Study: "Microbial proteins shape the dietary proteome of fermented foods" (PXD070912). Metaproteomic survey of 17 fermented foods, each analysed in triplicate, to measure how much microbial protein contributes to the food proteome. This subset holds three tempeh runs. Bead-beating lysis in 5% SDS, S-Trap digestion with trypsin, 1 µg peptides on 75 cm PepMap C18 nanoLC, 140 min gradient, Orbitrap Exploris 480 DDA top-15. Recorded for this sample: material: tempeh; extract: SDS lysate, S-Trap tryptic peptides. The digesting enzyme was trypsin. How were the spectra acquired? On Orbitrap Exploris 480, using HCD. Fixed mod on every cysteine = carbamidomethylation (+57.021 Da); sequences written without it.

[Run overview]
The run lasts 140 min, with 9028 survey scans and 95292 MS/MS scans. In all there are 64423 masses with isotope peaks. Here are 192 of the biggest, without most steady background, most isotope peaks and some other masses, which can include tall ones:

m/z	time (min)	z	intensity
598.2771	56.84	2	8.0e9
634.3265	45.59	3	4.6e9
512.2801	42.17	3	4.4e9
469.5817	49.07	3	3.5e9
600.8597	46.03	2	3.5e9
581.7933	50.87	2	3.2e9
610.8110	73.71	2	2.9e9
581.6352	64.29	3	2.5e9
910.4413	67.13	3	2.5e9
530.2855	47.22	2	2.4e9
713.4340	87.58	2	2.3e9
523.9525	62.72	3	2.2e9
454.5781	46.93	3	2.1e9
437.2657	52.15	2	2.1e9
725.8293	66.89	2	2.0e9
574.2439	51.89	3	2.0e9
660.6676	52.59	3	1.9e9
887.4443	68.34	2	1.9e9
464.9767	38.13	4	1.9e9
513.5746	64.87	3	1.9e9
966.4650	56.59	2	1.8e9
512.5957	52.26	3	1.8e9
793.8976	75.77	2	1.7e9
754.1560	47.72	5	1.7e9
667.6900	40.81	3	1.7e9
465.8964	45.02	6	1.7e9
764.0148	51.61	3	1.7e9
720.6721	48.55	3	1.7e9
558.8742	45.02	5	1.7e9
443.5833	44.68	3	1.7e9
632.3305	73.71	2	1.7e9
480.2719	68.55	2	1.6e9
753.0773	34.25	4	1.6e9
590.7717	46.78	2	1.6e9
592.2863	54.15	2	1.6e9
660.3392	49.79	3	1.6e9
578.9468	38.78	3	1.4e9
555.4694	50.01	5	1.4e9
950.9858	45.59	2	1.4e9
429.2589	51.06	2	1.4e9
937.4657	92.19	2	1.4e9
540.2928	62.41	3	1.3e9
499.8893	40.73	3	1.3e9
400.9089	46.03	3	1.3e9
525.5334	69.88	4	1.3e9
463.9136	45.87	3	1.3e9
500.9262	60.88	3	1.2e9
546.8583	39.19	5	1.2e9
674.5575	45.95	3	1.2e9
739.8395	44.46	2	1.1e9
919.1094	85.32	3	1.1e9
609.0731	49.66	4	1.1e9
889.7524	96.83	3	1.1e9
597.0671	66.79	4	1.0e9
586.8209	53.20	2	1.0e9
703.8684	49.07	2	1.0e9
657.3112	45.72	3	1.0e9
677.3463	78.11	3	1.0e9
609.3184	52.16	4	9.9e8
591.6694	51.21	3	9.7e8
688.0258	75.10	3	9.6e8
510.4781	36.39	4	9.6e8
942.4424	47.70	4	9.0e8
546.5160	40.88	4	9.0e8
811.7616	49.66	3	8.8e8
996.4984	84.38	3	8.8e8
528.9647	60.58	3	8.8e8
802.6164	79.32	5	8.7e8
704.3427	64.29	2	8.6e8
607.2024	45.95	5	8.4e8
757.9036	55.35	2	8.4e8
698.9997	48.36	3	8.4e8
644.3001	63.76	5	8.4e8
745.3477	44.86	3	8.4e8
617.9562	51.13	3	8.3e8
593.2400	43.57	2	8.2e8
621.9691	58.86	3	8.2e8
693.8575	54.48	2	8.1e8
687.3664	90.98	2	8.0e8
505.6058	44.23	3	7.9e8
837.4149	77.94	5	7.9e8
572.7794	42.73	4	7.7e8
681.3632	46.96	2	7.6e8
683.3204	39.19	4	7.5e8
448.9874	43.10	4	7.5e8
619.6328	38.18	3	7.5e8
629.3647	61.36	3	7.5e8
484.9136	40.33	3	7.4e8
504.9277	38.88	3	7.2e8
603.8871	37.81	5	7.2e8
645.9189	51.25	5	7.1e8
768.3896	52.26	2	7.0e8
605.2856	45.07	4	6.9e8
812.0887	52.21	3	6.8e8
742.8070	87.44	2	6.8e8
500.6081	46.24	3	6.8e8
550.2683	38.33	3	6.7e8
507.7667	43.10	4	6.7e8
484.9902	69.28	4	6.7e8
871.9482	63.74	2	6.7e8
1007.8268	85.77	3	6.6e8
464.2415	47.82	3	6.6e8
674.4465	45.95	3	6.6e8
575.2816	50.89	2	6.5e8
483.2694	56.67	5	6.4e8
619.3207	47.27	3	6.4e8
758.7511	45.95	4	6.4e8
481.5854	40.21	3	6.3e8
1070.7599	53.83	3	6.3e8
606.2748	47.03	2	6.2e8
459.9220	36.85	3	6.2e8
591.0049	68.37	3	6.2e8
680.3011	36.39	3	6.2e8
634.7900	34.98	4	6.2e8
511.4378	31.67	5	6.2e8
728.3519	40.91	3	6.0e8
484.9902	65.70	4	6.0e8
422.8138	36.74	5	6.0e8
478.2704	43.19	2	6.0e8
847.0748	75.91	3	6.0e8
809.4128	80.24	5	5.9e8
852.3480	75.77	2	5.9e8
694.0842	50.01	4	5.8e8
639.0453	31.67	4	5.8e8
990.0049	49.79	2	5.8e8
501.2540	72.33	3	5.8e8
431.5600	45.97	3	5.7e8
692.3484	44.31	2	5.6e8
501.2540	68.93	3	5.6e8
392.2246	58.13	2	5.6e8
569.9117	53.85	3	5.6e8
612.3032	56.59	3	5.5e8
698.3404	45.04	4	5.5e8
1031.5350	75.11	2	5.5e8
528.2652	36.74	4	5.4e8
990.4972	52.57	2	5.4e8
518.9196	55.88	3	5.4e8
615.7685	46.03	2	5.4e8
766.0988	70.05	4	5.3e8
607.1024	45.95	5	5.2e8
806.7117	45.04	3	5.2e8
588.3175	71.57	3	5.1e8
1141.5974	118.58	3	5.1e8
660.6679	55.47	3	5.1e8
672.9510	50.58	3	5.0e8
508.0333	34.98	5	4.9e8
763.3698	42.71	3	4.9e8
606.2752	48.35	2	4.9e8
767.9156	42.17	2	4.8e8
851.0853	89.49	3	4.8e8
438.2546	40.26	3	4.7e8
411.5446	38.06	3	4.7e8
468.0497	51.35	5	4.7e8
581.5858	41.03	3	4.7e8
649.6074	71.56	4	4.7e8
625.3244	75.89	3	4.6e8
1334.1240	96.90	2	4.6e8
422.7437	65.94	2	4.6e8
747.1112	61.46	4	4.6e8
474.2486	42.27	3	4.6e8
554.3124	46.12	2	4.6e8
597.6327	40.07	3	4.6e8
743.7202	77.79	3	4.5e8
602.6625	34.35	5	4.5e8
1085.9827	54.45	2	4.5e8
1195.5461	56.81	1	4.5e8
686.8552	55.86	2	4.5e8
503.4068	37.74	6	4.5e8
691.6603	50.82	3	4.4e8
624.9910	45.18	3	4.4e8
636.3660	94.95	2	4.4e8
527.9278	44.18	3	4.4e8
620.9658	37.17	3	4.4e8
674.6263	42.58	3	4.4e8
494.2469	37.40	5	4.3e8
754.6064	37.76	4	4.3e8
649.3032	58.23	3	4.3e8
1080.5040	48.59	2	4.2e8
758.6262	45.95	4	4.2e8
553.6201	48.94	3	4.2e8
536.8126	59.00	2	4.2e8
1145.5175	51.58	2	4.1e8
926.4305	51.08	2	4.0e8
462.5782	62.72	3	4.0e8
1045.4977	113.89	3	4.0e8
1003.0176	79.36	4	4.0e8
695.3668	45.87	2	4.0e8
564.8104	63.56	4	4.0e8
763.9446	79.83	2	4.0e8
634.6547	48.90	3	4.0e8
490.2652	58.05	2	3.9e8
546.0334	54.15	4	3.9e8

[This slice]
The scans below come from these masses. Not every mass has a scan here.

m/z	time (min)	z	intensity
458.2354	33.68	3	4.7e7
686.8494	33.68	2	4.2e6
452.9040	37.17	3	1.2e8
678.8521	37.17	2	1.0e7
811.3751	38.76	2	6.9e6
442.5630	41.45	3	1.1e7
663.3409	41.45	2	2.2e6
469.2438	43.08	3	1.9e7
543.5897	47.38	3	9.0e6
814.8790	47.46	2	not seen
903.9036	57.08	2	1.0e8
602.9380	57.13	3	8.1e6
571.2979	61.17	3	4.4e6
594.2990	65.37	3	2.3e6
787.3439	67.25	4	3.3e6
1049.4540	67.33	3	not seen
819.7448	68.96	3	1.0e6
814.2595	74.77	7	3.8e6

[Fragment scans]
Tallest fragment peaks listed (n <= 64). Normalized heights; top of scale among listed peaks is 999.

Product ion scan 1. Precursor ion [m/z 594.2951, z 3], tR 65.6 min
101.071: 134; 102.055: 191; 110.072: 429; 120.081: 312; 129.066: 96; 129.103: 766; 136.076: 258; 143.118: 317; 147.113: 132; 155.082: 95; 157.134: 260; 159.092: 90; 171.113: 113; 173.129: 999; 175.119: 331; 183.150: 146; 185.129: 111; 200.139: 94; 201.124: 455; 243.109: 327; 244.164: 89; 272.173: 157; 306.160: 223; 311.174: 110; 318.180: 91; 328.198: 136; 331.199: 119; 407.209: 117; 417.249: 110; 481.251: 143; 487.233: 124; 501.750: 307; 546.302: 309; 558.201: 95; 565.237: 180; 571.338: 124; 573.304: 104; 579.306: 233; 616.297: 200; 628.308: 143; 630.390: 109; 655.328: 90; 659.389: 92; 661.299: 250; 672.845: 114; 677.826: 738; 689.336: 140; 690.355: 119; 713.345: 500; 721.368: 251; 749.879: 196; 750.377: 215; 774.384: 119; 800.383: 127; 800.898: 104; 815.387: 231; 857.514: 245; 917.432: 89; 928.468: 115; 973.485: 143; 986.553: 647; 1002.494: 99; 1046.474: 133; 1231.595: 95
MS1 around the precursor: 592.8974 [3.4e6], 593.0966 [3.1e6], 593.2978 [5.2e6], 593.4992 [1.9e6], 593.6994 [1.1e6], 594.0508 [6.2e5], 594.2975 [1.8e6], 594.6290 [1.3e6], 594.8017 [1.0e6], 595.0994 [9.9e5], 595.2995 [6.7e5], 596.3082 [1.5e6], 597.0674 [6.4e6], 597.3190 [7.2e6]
First choice: AGNIAPEEALHIGDSMR
Reliability: 0.99
Assignments:
  101.071 a2
  102.055 imm. E
  110.072 imm. H
  129.066 b2
  175.119 y1
  243.109 b3
  306.160 y2
  565.237 y5
  661.299 y6-NH3
  677.826 y12^2
  713.345 y13^2
  815.387 y7
  928.468 y8

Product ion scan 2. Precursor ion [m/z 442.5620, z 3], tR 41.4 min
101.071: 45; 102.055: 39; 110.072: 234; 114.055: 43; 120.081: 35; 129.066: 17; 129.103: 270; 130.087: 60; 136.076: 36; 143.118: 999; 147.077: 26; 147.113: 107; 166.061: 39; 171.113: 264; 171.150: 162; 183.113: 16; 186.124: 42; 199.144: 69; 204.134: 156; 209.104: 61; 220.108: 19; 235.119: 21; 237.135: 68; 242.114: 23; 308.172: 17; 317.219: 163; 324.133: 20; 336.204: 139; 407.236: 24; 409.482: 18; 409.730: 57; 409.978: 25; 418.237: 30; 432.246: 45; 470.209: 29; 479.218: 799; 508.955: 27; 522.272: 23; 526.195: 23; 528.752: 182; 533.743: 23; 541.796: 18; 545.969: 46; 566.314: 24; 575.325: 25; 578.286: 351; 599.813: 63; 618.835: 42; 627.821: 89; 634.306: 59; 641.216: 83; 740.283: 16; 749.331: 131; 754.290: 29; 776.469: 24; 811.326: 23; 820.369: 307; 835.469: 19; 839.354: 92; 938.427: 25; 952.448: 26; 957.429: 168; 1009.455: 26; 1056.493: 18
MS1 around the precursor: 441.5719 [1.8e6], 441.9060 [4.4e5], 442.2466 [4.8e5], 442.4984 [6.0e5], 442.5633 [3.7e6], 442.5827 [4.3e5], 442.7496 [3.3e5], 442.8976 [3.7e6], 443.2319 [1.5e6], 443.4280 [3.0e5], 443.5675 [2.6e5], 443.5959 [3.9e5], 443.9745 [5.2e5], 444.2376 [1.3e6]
First choice: AVVVHADSDDLGK
Reliability: 0.99
Assignments:
  110.072 imm. H
  129.103 y1-H2O
  130.087 y1-NH3
  143.118 a2
  147.113 y1
  171.113 b2
  171.150 int(VV-CO)
  186.124 y2-H2O
  199.144 int(VV)
  204.134 y2
  209.104 int(HA)
  237.135 int(VH)
  308.172 int(VHA)
  317.219 y3
  324.133 int(HAD)
  336.204 int(VVH)
  432.246 y4
  470.209 y9-H2O^2
  479.218 y9^2
  528.752 y10^2
  578.286 y11^2
  627.821 y12^2
  634.306 y6
  749.331 y7
  820.369 y8
  957.429 y9
  1009.455 b10
  1056.493 y10

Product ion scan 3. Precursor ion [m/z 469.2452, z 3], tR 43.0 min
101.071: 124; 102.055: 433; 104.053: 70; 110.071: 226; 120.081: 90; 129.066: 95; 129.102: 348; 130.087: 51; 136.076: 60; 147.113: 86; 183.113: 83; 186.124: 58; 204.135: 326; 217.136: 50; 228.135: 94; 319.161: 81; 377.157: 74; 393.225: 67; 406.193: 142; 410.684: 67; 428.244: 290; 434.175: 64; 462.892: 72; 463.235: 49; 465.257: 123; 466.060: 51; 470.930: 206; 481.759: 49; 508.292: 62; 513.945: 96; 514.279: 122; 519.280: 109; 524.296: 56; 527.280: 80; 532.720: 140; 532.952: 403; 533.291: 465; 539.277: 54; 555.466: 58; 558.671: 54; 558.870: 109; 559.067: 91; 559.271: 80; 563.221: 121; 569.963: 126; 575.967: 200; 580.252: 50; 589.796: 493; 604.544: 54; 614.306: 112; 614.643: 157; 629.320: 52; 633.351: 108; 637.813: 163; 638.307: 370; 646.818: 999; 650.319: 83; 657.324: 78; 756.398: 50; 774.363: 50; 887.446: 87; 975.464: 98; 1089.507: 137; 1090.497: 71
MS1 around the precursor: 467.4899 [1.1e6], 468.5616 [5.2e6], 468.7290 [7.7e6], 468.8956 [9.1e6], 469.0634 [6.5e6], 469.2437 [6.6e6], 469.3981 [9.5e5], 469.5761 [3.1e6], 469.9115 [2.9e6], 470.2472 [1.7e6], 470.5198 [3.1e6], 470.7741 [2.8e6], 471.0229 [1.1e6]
First choice: INTDRGVMLSDGK
Reliability: 0.99
Assignments:
  104.053 imm. M
  129.102 y1-H2O
  130.087 y1-NH3
  147.113 y1
  186.124 y2-H2O
  204.135 y2
  228.135 b2
  319.161 y3
  406.193 y4
  463.235 precursor-H2O^3
  481.759 y9^2
  519.280 y5
  539.277 y10^2
  589.796 y11^2
  637.813 y12-H2O^2
  638.307 y12-NH3^2
  646.818 y12^2
  650.319 y6
  756.398 b7
  887.446 b8

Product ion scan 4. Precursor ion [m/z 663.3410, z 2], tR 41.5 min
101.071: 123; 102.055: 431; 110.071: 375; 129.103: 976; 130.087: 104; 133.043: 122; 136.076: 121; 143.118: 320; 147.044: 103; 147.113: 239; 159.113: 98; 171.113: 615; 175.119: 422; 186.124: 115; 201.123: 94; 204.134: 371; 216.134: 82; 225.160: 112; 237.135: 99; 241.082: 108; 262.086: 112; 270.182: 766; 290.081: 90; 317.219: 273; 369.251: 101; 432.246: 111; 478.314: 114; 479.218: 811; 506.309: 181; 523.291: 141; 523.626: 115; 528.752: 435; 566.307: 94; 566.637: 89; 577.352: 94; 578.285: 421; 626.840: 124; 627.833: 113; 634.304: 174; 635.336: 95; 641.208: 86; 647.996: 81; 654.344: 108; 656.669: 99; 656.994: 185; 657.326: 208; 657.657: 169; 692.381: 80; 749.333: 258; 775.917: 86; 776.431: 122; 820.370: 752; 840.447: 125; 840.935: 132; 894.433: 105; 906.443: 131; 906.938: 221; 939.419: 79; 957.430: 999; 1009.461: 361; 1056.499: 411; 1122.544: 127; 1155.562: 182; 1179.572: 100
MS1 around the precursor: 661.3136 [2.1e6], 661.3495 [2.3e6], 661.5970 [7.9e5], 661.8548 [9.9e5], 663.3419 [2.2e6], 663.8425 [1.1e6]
The same neutral mass as scan 2, at another charge and at about the same time. Recurring here: scan 2's y6, y7, y8, y9, y9^2, y10, y10^2 and y11^2.
First choice: AVVVHADSDDLGK
Reliability: 0.99
Assignments:
  110.071 imm. H
  129.103 y1-H2O
  130.087 y1-NH3
  143.118 a2
  147.113 y1
  171.113 b2
  186.124 y2-H2O
  204.134 y2
  237.135 int(VH)
  270.182 b3
  317.219 y3
  369.251 b4
  432.246 y4
  478.314 a5
  479.218 y9^2
  506.309 b5
  528.752 y10^2
  577.352 b6
  578.285 y11^2
  634.304 y6
  692.381 b7
  749.333 y7
  820.370 y8
  894.433 b9
  939.419 y9-H2O
  957.430 y9
  1009.461 b10
  1056.499 y10
  1122.544 b11
  1155.562 y11
  1179.572 b12

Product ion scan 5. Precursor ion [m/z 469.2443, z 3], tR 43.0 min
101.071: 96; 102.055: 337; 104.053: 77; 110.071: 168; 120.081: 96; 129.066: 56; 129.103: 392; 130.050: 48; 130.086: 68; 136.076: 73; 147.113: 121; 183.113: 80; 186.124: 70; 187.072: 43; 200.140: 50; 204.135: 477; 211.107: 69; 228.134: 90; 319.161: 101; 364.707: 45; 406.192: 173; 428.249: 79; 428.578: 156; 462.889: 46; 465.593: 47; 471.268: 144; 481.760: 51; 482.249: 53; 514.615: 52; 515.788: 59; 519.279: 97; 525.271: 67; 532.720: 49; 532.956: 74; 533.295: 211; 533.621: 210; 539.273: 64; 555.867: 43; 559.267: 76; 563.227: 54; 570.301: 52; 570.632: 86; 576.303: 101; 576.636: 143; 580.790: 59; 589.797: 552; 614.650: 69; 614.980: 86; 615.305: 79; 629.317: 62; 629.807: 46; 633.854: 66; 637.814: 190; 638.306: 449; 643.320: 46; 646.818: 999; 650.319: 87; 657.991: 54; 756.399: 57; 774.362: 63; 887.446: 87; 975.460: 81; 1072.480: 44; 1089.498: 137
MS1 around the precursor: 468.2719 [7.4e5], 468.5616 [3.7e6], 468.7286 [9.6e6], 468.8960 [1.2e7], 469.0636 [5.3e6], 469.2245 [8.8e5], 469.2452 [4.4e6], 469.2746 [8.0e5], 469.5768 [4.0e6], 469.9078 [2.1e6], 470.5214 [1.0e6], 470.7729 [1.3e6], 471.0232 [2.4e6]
Same precursor as scan 3 and at about the same time. The peaks in common include scan 3's y3, y4, y5, y6, y9^2, y10^2, y11^2 and y12^2.
First choice: INTDRGVMLSDGK
Reliability: 0.99
Assignments:
  104.053 imm. M
  129.103 y1-H2O
  130.086 y1-NH3
  147.113 y1
  186.124 y2-H2O
  200.140 a2
  204.135 y2
  211.107 b2-NH3
  228.134 b2
  319.161 y3
  406.192 y4
  481.760 y9^2
  519.279 y5
  539.273 y10^2
  580.790 y11-H2O^2
  589.797 y11^2
  637.814 y12-H2O^2
  638.306 y12-NH3^2
  646.818 y12^2
  650.319 y6
  756.399 b7
  887.446 b8

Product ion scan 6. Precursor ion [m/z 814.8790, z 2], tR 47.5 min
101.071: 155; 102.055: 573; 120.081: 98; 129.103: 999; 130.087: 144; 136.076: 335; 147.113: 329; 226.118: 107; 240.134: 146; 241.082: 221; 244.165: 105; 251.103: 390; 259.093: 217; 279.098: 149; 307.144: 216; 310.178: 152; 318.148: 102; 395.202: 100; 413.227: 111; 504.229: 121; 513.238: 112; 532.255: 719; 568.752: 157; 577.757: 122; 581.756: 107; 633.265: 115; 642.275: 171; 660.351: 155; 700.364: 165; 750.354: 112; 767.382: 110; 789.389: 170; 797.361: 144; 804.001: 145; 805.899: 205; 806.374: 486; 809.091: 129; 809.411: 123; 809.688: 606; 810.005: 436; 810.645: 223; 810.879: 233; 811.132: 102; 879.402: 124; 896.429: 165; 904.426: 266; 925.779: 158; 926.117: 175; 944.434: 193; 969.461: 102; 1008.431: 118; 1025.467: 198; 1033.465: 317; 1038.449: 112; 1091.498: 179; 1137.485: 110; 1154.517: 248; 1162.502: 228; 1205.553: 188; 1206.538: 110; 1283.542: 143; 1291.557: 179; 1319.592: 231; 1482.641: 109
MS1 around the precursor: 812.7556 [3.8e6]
First choice: IERVSDDEFNNYK
Reliability: 0.50
Other possibilities: LERVSDDEFNNYK - 0.50
Assignments for the first candidate:
  102.055 imm. E
  120.081 imm. F
  129.103 y1-H2O
  130.087 y1-NH3
  136.076 imm. Y
  147.113 y1
  310.178 y2
  700.364 b6
  797.361 y6-NH3
  806.374 precursor-NH3^2
  944.434 b8
  1091.498 b9
  1205.553 b10
  1319.592 b11
  1482.641 b12

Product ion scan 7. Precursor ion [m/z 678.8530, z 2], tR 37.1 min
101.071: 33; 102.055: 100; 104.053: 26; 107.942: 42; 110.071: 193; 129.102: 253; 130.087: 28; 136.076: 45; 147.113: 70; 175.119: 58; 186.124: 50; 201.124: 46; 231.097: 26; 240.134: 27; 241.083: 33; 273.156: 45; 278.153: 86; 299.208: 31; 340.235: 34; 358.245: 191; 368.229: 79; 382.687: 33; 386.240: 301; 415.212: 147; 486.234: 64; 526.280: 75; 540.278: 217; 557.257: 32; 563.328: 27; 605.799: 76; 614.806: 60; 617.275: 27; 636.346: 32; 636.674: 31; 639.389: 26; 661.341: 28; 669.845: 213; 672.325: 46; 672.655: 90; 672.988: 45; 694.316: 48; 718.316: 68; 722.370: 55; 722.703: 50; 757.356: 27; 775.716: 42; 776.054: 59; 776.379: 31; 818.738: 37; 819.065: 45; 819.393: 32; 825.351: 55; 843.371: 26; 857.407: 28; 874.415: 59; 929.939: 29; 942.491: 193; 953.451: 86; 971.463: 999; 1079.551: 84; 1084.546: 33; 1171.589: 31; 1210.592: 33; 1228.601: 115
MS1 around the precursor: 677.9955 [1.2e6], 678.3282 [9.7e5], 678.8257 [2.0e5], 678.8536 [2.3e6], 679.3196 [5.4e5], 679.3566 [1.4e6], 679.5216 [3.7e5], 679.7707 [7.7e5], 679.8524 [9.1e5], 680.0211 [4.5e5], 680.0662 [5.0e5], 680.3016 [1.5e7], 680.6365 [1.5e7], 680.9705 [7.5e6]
First choice: KGSIPGVTSDHMK
Reliability: 0.99
Assignments:
  104.053 imm. M
  110.071 imm. H
  129.102 y1-H2O
  130.087 y1-NH3
  147.113 y1
  186.124 b2
  201.124 int(SI)
  273.156 b3
  278.153 y2
  358.245 a4
  368.229 b4-H2O
  386.240 b4
  415.212 y3
  486.234 y9^2
  540.278 b11^2
  557.257 int(PGVTSD)
  605.799 b12^2
  614.806 y12^2
  617.275 y5
  639.389 b7
  669.845 precursor-H2O^2
  718.316 y6
  874.415 y8
  942.491 b10
  953.451 y9-H2O
  971.463 y9
  1079.551 b11
  1084.546 y10
  1171.589 y11
  1210.592 b12
  1228.601 y12

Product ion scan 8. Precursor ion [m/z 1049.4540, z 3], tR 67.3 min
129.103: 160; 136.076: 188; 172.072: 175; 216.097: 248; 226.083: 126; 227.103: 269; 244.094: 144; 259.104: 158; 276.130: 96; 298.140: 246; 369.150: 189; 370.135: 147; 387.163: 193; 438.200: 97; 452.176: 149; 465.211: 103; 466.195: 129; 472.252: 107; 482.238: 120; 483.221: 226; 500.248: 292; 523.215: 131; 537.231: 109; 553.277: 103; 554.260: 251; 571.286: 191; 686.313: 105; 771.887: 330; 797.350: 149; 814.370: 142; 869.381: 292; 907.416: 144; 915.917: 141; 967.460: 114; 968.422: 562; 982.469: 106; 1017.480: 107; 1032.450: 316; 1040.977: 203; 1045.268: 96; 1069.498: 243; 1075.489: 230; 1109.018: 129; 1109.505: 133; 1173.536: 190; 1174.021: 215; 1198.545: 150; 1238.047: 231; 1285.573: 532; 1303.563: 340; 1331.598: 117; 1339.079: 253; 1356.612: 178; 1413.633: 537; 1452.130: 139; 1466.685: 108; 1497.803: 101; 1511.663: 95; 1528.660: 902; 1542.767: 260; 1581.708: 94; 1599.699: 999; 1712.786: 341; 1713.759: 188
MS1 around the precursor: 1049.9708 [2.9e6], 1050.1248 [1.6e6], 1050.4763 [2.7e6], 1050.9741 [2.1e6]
First choice: ENPEAMEEDDTDEVPEIKPAHFEESMK
Reliability: 0.90
Assignments:
  129.103 y1-H2O
  216.097 a2
  226.083 b2-H2O
  244.094 b2
  298.140 int(PEA)
  452.176 b4-H2O
  523.215 b5-H2O
  771.887 y13^2
  907.416 y7
  968.422 y25^3
  1075.489 y9
  1109.018 y19^2
  1173.536 y20^2
  1238.047 y21^2
  1303.563 y22^2
  1339.079 y23^2
  1452.130 y25^2
  1542.767 y13
Probably mixed in: GNSQLADGASESLHVSNYSY, charge 2, m/z 1049.97; its peaks: b2 172.072, b3 259.104, b4 387.163, b5 500.248, b6 571.286, b7 686.313, b9 814.370, y7 869.381, y8 982.469, y9 1069.498, y10 1198.545, y11 1285.573, y12 1356.612, y13 1413.633, b15 1466.685, y14 1528.660, y15 1599.699, y16 1712.786

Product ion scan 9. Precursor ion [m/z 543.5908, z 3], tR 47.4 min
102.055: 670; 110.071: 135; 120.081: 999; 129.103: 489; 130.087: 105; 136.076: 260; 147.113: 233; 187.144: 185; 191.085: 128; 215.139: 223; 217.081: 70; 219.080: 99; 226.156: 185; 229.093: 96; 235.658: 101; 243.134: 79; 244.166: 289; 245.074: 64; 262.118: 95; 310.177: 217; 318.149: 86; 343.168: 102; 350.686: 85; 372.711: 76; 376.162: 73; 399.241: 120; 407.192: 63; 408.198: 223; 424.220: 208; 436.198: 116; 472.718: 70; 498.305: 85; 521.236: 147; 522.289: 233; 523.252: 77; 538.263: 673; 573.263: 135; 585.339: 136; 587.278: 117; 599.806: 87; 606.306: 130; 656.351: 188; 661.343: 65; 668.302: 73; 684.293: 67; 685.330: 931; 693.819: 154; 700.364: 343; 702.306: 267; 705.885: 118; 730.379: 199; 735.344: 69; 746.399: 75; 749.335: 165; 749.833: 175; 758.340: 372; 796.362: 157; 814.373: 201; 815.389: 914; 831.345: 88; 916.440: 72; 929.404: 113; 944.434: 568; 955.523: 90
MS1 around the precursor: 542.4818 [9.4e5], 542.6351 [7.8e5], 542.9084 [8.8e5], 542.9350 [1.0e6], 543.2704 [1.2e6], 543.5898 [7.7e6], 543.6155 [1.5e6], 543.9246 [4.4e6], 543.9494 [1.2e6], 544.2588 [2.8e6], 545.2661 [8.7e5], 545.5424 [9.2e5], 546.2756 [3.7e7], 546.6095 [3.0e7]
First choice: IERVSDDEFNNYK
Reliability: 0.50
Other possibilities: LERVSDDEFNNYK - 0.50
Assignments for the first candidate:
  102.055 imm. E
  120.081 imm. F
  129.103 y1-H2O
  130.087 y1-NH3
  136.076 imm. Y
  147.113 y1
  215.139 a2
  229.093 int(NN)
  243.134 b2
  262.118 int(FN)
  310.177 y2
  343.168 y5^2
  350.686 b6^2
  376.162 int(FNN)
  407.192 y3-NH3
  408.198 b7^2
  424.220 y3
  472.718 b8^2
  498.305 b4
  521.236 y4-NH3
  538.263 y4
  585.339 b5
  668.302 y5-NH3
  685.330 y5
  693.819 y11^2
  700.364 b6
  749.335 y12-H2O^2
  749.833 y12-NH3^2
  758.340 y12^2
  796.362 y6-H2O
  814.373 y6
  815.389 b7
  916.440 a8
  929.404 y7
  944.434 b8

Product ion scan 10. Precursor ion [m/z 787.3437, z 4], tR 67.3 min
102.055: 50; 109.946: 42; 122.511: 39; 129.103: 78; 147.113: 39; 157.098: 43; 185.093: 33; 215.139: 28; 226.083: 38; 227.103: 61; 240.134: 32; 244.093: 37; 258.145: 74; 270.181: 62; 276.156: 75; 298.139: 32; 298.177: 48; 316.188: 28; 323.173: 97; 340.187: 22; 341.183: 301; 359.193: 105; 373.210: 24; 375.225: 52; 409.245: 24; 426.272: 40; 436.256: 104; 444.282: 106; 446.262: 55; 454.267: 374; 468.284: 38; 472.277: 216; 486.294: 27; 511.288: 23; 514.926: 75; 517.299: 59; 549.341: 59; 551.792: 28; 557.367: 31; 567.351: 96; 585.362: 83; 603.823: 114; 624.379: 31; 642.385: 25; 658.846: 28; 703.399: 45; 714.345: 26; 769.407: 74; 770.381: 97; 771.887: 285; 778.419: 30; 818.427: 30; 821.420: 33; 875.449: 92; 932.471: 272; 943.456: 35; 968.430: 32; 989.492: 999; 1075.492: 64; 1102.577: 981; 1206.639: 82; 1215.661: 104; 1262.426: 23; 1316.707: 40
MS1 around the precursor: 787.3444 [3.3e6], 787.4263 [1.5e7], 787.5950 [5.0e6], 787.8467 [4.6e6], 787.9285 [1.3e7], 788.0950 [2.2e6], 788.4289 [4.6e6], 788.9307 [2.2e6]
Same neutral mass as scan 8, in a different charge state and at about the same time. The peaks in common include that scan's b2, y9, y13^2 and y25^3.
First choice: ENPEAMEEDDTDEVPEIKPAHFEESMK
Reliability: 0.90
Assignments:
  102.055 a1
  129.103 y1-H2O
  147.113 y1
  226.083 b2-H2O
  244.093 b2
  514.926 y13^3
  771.887 y13^2
  821.420 y14^2
  943.456 y16^2
  968.430 y25^3
  1075.492 y9
Probably mixed in: GVTTIIGGGDSVAAVEK, charge 2, m/z 787.42; its peaks: b2 157.098, b3 258.145, y2 276.156, b4 359.193, y3 375.225, y4 446.262, b5 472.277, y5 517.299, b6 585.362, b7 642.385, y7 703.399, y8 818.427, y9 875.449, y10 932.471, y11 989.492, y12 1102.577, y13 1215.661, y14 1316.707

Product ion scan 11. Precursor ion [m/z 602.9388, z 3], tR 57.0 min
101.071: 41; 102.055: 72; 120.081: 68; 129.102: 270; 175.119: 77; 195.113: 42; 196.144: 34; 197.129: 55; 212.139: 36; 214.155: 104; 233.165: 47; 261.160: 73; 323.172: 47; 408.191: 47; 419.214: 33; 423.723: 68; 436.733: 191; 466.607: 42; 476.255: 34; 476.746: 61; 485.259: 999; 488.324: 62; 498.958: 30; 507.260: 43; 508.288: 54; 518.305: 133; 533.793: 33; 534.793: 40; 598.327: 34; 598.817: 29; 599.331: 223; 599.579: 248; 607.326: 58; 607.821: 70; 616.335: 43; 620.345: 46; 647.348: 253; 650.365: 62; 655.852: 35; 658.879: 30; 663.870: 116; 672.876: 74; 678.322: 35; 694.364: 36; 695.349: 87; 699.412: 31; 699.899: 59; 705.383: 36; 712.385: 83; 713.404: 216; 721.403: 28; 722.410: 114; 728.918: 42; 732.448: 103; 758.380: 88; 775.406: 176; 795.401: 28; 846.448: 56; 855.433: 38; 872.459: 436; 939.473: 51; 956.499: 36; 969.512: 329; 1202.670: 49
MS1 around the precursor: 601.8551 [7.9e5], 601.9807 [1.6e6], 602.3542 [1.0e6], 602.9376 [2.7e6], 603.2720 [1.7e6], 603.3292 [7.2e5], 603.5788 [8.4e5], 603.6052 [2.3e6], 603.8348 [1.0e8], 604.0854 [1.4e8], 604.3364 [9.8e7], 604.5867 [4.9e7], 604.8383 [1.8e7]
First choice: ETEVEEEDPELVTCK
Reliability: 0.90
Assignments:
  102.055 a1
  129.102 y1-H2O
  408.191 y3
  423.723 y7^2
  507.260 y4
  620.345 y5
Probably mixed in: QIKNNNPFKFLVPPQESQKR, charge 4, m/z 603.83; its peaks: y1 175.119, y4 518.305, b5 598.327, y5 647.348, y6 775.406, y7 872.459, b8 956.499, y8 969.512

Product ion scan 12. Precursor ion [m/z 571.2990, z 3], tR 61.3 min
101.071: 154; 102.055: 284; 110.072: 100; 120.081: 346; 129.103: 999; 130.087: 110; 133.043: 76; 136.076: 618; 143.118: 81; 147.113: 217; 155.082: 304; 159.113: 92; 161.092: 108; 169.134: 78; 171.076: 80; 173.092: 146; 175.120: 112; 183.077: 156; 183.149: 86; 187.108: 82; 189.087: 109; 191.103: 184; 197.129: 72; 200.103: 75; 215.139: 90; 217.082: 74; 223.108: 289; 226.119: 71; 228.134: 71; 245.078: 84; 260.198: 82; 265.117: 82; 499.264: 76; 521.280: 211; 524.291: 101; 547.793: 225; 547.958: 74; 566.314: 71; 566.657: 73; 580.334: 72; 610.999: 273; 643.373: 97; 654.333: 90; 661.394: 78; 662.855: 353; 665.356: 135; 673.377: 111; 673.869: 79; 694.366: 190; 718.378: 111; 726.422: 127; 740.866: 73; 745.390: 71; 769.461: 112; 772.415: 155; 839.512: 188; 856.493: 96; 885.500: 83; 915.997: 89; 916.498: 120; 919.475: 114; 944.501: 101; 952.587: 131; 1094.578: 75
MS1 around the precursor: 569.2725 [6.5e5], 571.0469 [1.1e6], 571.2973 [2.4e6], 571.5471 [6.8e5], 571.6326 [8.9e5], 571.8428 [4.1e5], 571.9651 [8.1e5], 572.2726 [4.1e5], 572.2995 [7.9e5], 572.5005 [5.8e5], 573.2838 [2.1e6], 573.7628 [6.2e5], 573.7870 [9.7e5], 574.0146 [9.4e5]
First choice: TSAQPQDVIEGWRPK
Reliability: 0.90
Assignments:
  101.071 imm. Q
  102.055 imm. E
  129.103 y1-H2O
  130.087 y1-NH3
  147.113 y1
  161.092 a2
  171.076 b2-H2O
  189.087 b2
  643.373 y5
  662.855 y11^2
  718.378 y12-NH3^2
  772.415 y6
  885.500 y7

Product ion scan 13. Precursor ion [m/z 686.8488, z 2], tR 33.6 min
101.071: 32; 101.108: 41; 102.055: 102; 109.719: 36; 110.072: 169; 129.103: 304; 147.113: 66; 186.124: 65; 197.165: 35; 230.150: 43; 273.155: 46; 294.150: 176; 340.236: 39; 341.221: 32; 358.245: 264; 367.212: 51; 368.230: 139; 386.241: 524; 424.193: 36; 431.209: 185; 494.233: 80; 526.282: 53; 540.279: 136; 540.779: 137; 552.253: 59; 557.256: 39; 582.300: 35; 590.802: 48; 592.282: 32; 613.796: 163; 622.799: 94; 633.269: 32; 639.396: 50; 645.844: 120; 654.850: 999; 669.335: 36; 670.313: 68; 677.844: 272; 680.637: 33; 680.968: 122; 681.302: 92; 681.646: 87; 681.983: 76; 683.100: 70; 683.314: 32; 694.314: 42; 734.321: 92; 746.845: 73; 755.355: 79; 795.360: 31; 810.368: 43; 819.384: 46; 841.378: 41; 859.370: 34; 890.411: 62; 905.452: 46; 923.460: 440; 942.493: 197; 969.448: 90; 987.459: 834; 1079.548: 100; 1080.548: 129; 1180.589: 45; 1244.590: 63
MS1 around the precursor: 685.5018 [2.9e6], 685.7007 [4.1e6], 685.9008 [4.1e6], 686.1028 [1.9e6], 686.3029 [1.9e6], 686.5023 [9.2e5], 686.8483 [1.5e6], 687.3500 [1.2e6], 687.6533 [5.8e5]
Against scan 7, the neutral mass is about 15.99 Da heavier. Recurring here: scan 7's b2, b3, b4, b10, b11, b11^2 and y1. Shifted by that mass, divided by the ion's charge: that scan's b12^2 to 613.796, y2 to 294.150, y3 to 431.209, y5 to 633.269, y6 to 734.321.
First choice: KGSIPGVTSDHM(ox)K
Reliability: 0.99
Assignments:
  101.108 a1
  110.072 imm. H
  129.103 y1-H2O
  147.113 y1
  186.124 b2
  230.150 y2-CH4SO
  273.155 b3
  294.150 y2
  358.245 a4
  367.212 y3-CH4SO
  368.230 b4-H2O
  386.241 b4
  431.209 y3
  494.233 y9^2
  540.279 b11^2
  540.779 b11^2 13C
  557.256 int(PGVTSD)
  590.802 y12-CH4SO^2
  613.796 b12^2
  622.799 y12^2
  633.269 y5
  654.850 precursor-CH4SO^2
  670.313 y6-CH4SO
  677.844 precursor-H2O^2
  734.321 y6
  890.411 y8
  923.460 y9-CH4SO
  942.493 b10
  969.448 y9-H2O
  987.459 y9
  1079.548 b11
  1080.548 b11 13C
  1244.590 y12

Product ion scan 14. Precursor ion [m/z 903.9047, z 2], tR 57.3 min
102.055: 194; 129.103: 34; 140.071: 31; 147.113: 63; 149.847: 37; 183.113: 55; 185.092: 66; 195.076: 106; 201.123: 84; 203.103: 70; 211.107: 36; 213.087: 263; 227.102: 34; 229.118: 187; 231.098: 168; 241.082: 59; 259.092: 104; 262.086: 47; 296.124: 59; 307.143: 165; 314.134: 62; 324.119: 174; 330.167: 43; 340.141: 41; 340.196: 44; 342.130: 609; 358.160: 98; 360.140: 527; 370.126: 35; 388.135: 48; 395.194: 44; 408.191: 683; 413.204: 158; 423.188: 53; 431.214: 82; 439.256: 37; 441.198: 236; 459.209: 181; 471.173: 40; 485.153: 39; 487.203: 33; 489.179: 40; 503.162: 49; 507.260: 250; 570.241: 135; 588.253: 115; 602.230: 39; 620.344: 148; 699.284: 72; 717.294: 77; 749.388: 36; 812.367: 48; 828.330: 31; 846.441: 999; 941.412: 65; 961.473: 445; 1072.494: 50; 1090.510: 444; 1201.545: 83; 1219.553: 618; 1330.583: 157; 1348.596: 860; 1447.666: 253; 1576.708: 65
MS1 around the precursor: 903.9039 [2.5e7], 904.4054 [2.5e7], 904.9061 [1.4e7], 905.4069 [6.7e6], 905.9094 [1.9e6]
The same neutral mass as scan 11, at another charge and at about the same time. Shared peaks include that scan's y3, y4 and y5.
First choice: ETEVEEEDPELVTCK
Reliability: 0.99
Assignments:
  102.055 a1
  129.103 y1-H2O
  147.113 y1
  183.113 int(VT-H2O)
  201.123 int(VT)
  203.103 a2
  211.107 int(EV-H2O)
  213.087 b2-H2O
  227.102 int(PE)
  229.118 int(EV)
  231.098 b2
  241.082 int(EE-H2O)
  259.092 int(EE)
  262.086 int(TC)
  307.143 y2
  330.167 int(TEV)
  342.130 b3-H2O
  358.160 int(EVE)
  360.140 b3
  370.126 int(EEE-H2O)
  388.135 int(EEE)
  408.191 y3
  431.214 a4
  439.256 int(PELV)
  441.198 b4-H2O
  459.209 b4
  471.173 int(EEDP)
  487.203 int(EVEE)
  503.162 int(EEED)
  507.260 y4
  570.241 b5-H2O
  588.253 b5
  620.344 y5
  699.284 b6-H2O
  717.294 b6
  749.388 y6
  828.330 b7-H2O
  846.441 y7
  961.473 y8
  1072.494 y9-H2O
  1090.510 y9
  1201.545 y10-H2O
  1219.553 y10
  1330.583 y11-H2O
  1348.596 y11
  1447.666 y12
  1576.708 y13

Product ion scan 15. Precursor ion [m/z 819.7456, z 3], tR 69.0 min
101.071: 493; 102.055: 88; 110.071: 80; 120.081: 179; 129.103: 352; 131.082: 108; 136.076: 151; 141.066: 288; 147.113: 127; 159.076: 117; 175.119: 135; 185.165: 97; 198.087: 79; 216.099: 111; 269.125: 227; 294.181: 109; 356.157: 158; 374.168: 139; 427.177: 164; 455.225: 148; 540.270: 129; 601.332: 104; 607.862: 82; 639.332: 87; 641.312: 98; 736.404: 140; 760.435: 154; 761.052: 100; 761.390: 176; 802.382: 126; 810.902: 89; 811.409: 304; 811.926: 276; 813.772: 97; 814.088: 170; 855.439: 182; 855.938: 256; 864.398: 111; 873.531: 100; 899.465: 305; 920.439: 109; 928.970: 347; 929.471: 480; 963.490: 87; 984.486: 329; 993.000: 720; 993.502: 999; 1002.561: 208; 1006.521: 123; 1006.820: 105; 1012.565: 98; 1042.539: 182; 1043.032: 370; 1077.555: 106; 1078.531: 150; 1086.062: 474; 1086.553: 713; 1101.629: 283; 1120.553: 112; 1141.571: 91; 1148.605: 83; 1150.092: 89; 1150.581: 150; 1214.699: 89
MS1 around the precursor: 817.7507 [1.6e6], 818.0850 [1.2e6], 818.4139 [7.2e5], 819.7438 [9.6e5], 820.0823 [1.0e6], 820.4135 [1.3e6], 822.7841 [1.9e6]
First choice: GTQSVQFSREPNNLYNLNTFK
Reliability: 0.99
Assignments:
  101.071 imm. Q
  102.055 imm. E
  120.081 imm. F
  129.103 y1-H2O
  131.082 a2
  136.076 imm. Y
  141.066 b2-H2O
  147.113 y1
  159.076 b2
  198.087 int(QS-H2O)
  216.099 int(QS)
  269.125 b3-H2O
  294.181 y2
  356.157 b4-H2O
  374.168 b4
  455.225 b5-H2O
  736.404 y6
  811.926 y13^2
  814.088 precursor-NH3^3
  855.439 y14^2
  855.938 y14^2 13C
  899.465 y7
  920.439 y15-NH3^2
  928.970 y15^2
  929.471 y15^2 13C
  984.486 y16-NH3^2
  993.000 y16^2
  993.502 y16^2 13C
  1012.565 y8
  1042.539 y17^2
  1043.032 y17^2 13C
  1077.555 y18-NH3^2
  1086.062 y18^2
  1120.553 b10
  1141.571 y19-NH3^2
  1150.092 y19^2

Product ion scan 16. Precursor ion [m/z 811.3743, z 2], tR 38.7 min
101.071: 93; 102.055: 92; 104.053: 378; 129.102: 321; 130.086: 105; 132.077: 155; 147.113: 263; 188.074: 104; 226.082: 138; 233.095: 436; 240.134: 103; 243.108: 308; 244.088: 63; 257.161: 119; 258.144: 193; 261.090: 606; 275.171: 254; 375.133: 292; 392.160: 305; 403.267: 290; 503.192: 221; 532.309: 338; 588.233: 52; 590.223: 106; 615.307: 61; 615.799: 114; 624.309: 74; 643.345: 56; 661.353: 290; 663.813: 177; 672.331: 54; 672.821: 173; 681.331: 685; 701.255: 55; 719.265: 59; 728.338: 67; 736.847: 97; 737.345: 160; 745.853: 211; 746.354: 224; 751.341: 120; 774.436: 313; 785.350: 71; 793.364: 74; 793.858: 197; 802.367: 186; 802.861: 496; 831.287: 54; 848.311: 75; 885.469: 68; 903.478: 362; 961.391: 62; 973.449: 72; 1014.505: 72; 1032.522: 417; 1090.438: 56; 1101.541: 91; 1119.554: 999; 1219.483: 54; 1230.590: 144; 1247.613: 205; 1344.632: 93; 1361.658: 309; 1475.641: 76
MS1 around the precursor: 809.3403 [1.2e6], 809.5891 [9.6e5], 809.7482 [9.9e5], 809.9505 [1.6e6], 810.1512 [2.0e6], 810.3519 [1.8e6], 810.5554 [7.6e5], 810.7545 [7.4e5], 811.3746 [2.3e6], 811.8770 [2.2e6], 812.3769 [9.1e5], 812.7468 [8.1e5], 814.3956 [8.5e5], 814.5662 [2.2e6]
First choice: MENQSEELEEKQK
Reliability: 0.99
Assignments:
  101.071 imm. Q
  102.055 imm. E
  104.053 imm. M
  129.102 y1-H2O
  130.086 y1-NH3
  147.113 y1
  233.095 a2
  243.108 int(NQ)
  257.161 y2-H2O
  258.144 y2-NH3
  261.090 b2
  275.171 y2
  375.133 b3
  403.267 y3
  503.192 b4
  532.309 y4
  590.223 b5
  615.307 y10-H2O^2
  615.799 y10-NH3^2
  624.309 y10^2
  643.345 y5-H2O
  661.353 y5
  672.331 y11-H2O^2
  672.821 y11-NH3^2
  681.331 y11^2
  701.255 b6-H2O
  719.265 b6
  736.847 y12-H2O^2
  737.345 y12-NH3^2
  745.853 y12^2
  746.354 y12^2 13C
  774.436 y6
  802.367 precursor-H2O^2
  802.861 precursor-NH3^2
  831.287 b7-NH3
  848.311 b7
  885.469 y7-H2O
  903.478 y7
  961.391 b8
  1014.505 y8-H2O
  1032.522 y8
  1090.438 b9
  1101.541 y9-H2O
  1119.554 y9
  1219.483 b10
  1230.590 y10-NH3
  1247.613 y10
  1344.632 y11-NH3
  1361.658 y11
  1475.641 b12

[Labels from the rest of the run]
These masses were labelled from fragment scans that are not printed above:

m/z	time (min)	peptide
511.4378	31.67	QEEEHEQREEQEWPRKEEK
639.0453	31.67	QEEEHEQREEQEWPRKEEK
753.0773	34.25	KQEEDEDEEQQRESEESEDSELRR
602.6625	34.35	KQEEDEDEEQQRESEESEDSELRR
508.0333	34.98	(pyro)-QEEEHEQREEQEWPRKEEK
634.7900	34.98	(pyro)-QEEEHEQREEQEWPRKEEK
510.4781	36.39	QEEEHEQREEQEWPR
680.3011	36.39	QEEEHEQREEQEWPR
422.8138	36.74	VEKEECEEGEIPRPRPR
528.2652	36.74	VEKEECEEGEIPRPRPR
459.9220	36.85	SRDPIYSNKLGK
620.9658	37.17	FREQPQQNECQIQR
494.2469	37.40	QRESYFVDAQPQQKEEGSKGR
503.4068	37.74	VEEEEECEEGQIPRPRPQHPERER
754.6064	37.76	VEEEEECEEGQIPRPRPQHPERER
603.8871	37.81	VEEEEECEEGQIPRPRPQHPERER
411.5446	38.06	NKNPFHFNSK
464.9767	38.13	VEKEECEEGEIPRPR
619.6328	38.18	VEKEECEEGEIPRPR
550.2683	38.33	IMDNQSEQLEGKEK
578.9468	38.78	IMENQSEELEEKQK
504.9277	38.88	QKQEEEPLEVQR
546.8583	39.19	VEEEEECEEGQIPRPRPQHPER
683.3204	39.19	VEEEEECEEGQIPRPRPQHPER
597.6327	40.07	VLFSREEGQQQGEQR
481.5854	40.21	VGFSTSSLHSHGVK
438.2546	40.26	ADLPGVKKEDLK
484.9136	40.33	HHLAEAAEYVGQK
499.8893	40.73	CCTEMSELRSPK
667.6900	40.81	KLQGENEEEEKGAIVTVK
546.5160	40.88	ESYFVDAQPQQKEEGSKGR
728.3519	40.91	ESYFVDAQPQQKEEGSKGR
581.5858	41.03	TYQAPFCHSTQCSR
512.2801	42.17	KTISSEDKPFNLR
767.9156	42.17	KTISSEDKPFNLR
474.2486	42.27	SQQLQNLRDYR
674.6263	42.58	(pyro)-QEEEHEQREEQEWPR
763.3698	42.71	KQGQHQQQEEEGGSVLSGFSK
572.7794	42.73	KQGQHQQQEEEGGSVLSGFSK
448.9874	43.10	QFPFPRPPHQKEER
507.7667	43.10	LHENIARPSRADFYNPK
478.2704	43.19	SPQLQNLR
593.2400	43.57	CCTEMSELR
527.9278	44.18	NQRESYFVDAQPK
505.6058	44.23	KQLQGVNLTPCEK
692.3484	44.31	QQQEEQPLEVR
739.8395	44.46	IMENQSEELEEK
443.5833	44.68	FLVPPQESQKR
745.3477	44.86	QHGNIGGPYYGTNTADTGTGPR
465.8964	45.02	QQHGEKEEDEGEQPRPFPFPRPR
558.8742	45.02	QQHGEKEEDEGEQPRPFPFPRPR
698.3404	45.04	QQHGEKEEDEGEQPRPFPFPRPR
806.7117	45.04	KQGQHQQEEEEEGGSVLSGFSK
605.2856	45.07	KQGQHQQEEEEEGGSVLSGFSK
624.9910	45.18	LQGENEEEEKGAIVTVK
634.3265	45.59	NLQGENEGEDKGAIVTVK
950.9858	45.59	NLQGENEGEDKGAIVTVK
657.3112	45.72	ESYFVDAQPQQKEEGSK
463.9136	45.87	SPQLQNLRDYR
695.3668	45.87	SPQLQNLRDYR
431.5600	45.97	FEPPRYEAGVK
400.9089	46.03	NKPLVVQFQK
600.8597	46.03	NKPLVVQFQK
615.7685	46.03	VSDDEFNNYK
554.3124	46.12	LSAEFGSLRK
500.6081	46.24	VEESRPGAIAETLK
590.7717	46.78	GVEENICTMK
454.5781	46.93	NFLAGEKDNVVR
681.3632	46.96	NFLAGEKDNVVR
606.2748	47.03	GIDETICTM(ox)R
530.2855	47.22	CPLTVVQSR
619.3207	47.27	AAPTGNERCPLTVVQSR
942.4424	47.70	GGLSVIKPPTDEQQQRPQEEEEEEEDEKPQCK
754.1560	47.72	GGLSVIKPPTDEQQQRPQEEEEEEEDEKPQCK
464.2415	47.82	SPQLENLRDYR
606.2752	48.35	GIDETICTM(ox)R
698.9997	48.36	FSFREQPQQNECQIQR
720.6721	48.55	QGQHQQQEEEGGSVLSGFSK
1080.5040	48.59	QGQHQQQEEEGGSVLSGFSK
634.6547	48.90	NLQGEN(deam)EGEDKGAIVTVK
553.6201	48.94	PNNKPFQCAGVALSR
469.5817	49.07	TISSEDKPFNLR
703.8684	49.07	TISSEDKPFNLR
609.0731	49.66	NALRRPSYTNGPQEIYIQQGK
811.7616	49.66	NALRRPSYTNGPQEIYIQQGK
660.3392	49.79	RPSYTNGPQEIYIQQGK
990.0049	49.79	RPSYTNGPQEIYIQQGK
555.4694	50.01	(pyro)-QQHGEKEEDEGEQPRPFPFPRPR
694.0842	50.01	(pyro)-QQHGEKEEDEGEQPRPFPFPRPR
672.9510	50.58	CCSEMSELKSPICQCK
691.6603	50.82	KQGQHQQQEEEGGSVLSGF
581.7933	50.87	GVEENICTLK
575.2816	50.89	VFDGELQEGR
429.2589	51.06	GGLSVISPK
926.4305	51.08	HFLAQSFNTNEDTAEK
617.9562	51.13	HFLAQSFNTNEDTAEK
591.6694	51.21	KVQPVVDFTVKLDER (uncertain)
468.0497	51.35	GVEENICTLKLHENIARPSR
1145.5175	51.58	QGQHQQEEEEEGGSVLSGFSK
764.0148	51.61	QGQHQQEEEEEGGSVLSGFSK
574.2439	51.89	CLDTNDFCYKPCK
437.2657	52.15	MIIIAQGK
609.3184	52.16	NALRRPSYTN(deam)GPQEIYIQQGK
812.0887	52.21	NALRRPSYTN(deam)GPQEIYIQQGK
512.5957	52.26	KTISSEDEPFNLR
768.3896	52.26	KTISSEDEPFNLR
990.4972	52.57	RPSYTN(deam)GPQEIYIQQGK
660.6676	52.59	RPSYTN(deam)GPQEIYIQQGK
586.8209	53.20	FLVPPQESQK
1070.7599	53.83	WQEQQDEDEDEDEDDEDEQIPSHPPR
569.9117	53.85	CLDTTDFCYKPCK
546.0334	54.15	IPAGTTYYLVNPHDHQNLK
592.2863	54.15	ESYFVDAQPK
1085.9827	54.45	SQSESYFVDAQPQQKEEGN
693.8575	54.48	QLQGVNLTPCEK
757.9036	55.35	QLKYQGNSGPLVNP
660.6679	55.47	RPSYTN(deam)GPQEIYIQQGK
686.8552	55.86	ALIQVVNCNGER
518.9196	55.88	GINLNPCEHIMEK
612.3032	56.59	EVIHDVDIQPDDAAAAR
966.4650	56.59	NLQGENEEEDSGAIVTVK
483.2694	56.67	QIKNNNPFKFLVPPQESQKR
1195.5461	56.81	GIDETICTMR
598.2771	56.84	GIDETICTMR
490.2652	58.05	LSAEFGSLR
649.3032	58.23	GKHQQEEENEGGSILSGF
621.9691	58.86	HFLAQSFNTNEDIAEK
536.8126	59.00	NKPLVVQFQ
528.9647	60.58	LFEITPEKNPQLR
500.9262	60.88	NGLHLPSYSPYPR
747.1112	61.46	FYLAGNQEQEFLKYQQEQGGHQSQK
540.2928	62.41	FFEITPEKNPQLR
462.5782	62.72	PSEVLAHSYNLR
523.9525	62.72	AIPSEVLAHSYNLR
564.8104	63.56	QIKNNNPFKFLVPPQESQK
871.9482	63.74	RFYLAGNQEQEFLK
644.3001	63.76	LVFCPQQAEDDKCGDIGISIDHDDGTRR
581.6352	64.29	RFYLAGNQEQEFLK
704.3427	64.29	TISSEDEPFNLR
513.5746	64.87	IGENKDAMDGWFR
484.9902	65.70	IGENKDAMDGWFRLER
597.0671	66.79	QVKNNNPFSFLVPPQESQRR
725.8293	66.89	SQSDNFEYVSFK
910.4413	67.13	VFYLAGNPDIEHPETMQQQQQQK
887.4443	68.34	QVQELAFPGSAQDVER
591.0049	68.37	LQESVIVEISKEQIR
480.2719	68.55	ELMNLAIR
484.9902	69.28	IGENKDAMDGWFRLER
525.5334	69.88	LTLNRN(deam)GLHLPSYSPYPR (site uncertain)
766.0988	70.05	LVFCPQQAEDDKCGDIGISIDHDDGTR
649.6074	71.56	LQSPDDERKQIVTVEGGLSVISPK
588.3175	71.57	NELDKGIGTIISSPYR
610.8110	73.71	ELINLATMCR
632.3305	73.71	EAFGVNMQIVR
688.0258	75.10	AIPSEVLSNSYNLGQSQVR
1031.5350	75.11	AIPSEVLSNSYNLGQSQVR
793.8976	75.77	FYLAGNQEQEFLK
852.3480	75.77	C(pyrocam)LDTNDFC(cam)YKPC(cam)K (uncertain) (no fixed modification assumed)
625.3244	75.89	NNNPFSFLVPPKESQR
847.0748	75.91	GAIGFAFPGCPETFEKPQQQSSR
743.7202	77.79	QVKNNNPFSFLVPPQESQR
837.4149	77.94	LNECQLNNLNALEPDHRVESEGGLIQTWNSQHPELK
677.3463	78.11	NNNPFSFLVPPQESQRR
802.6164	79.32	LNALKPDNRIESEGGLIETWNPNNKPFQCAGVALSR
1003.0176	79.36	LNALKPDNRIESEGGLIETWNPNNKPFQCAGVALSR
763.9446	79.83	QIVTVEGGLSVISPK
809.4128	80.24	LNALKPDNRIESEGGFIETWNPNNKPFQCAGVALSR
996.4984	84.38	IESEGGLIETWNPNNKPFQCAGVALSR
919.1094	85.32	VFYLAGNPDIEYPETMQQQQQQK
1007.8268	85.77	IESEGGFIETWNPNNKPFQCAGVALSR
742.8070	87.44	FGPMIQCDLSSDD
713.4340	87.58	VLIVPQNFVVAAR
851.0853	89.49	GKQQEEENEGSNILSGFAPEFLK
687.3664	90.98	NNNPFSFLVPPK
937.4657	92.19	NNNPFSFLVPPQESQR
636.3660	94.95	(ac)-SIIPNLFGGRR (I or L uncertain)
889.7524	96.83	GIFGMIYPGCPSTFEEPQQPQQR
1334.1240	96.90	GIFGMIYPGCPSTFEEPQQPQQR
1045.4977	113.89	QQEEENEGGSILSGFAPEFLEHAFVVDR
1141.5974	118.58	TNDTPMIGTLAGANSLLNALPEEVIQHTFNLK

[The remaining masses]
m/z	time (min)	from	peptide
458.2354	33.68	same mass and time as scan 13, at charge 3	KGSIPGVTSDHM(ox)K
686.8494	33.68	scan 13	KGSIPGVTSDHM(ox)K
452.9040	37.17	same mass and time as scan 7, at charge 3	KGSIPGVTSDHMK
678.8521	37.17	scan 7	KGSIPGVTSDHMK
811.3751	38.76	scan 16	MENQSEELEEKQK
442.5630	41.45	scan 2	AVVVHADSDDLGK
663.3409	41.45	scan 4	AVVVHADSDDLGK
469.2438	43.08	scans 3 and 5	INTDRGVMLSDGK
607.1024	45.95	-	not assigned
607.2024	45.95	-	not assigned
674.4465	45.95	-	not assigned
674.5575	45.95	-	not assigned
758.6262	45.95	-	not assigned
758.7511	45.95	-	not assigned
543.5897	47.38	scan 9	IERVSDDEFNNYK (I or L uncertain)
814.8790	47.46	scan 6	IERVSDDEFNNYK (I or L uncertain)
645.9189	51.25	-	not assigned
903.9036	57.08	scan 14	ETEVEEEDPELVTCK
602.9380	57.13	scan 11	ETEVEEEDPELVTCK
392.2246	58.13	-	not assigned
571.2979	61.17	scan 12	TSAQPQDVIEGWRPK
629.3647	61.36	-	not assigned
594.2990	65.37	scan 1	AGNIAPEEALHIGDSMR
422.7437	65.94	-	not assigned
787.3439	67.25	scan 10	ENPEAMEEDDTDEVPEIKPAHFEESMK
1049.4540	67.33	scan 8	ENPEAMEEDDTDEVPEIKPAHFEESMK
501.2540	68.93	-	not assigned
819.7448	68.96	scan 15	GTQSVQFSREPNNLYNLNTFK
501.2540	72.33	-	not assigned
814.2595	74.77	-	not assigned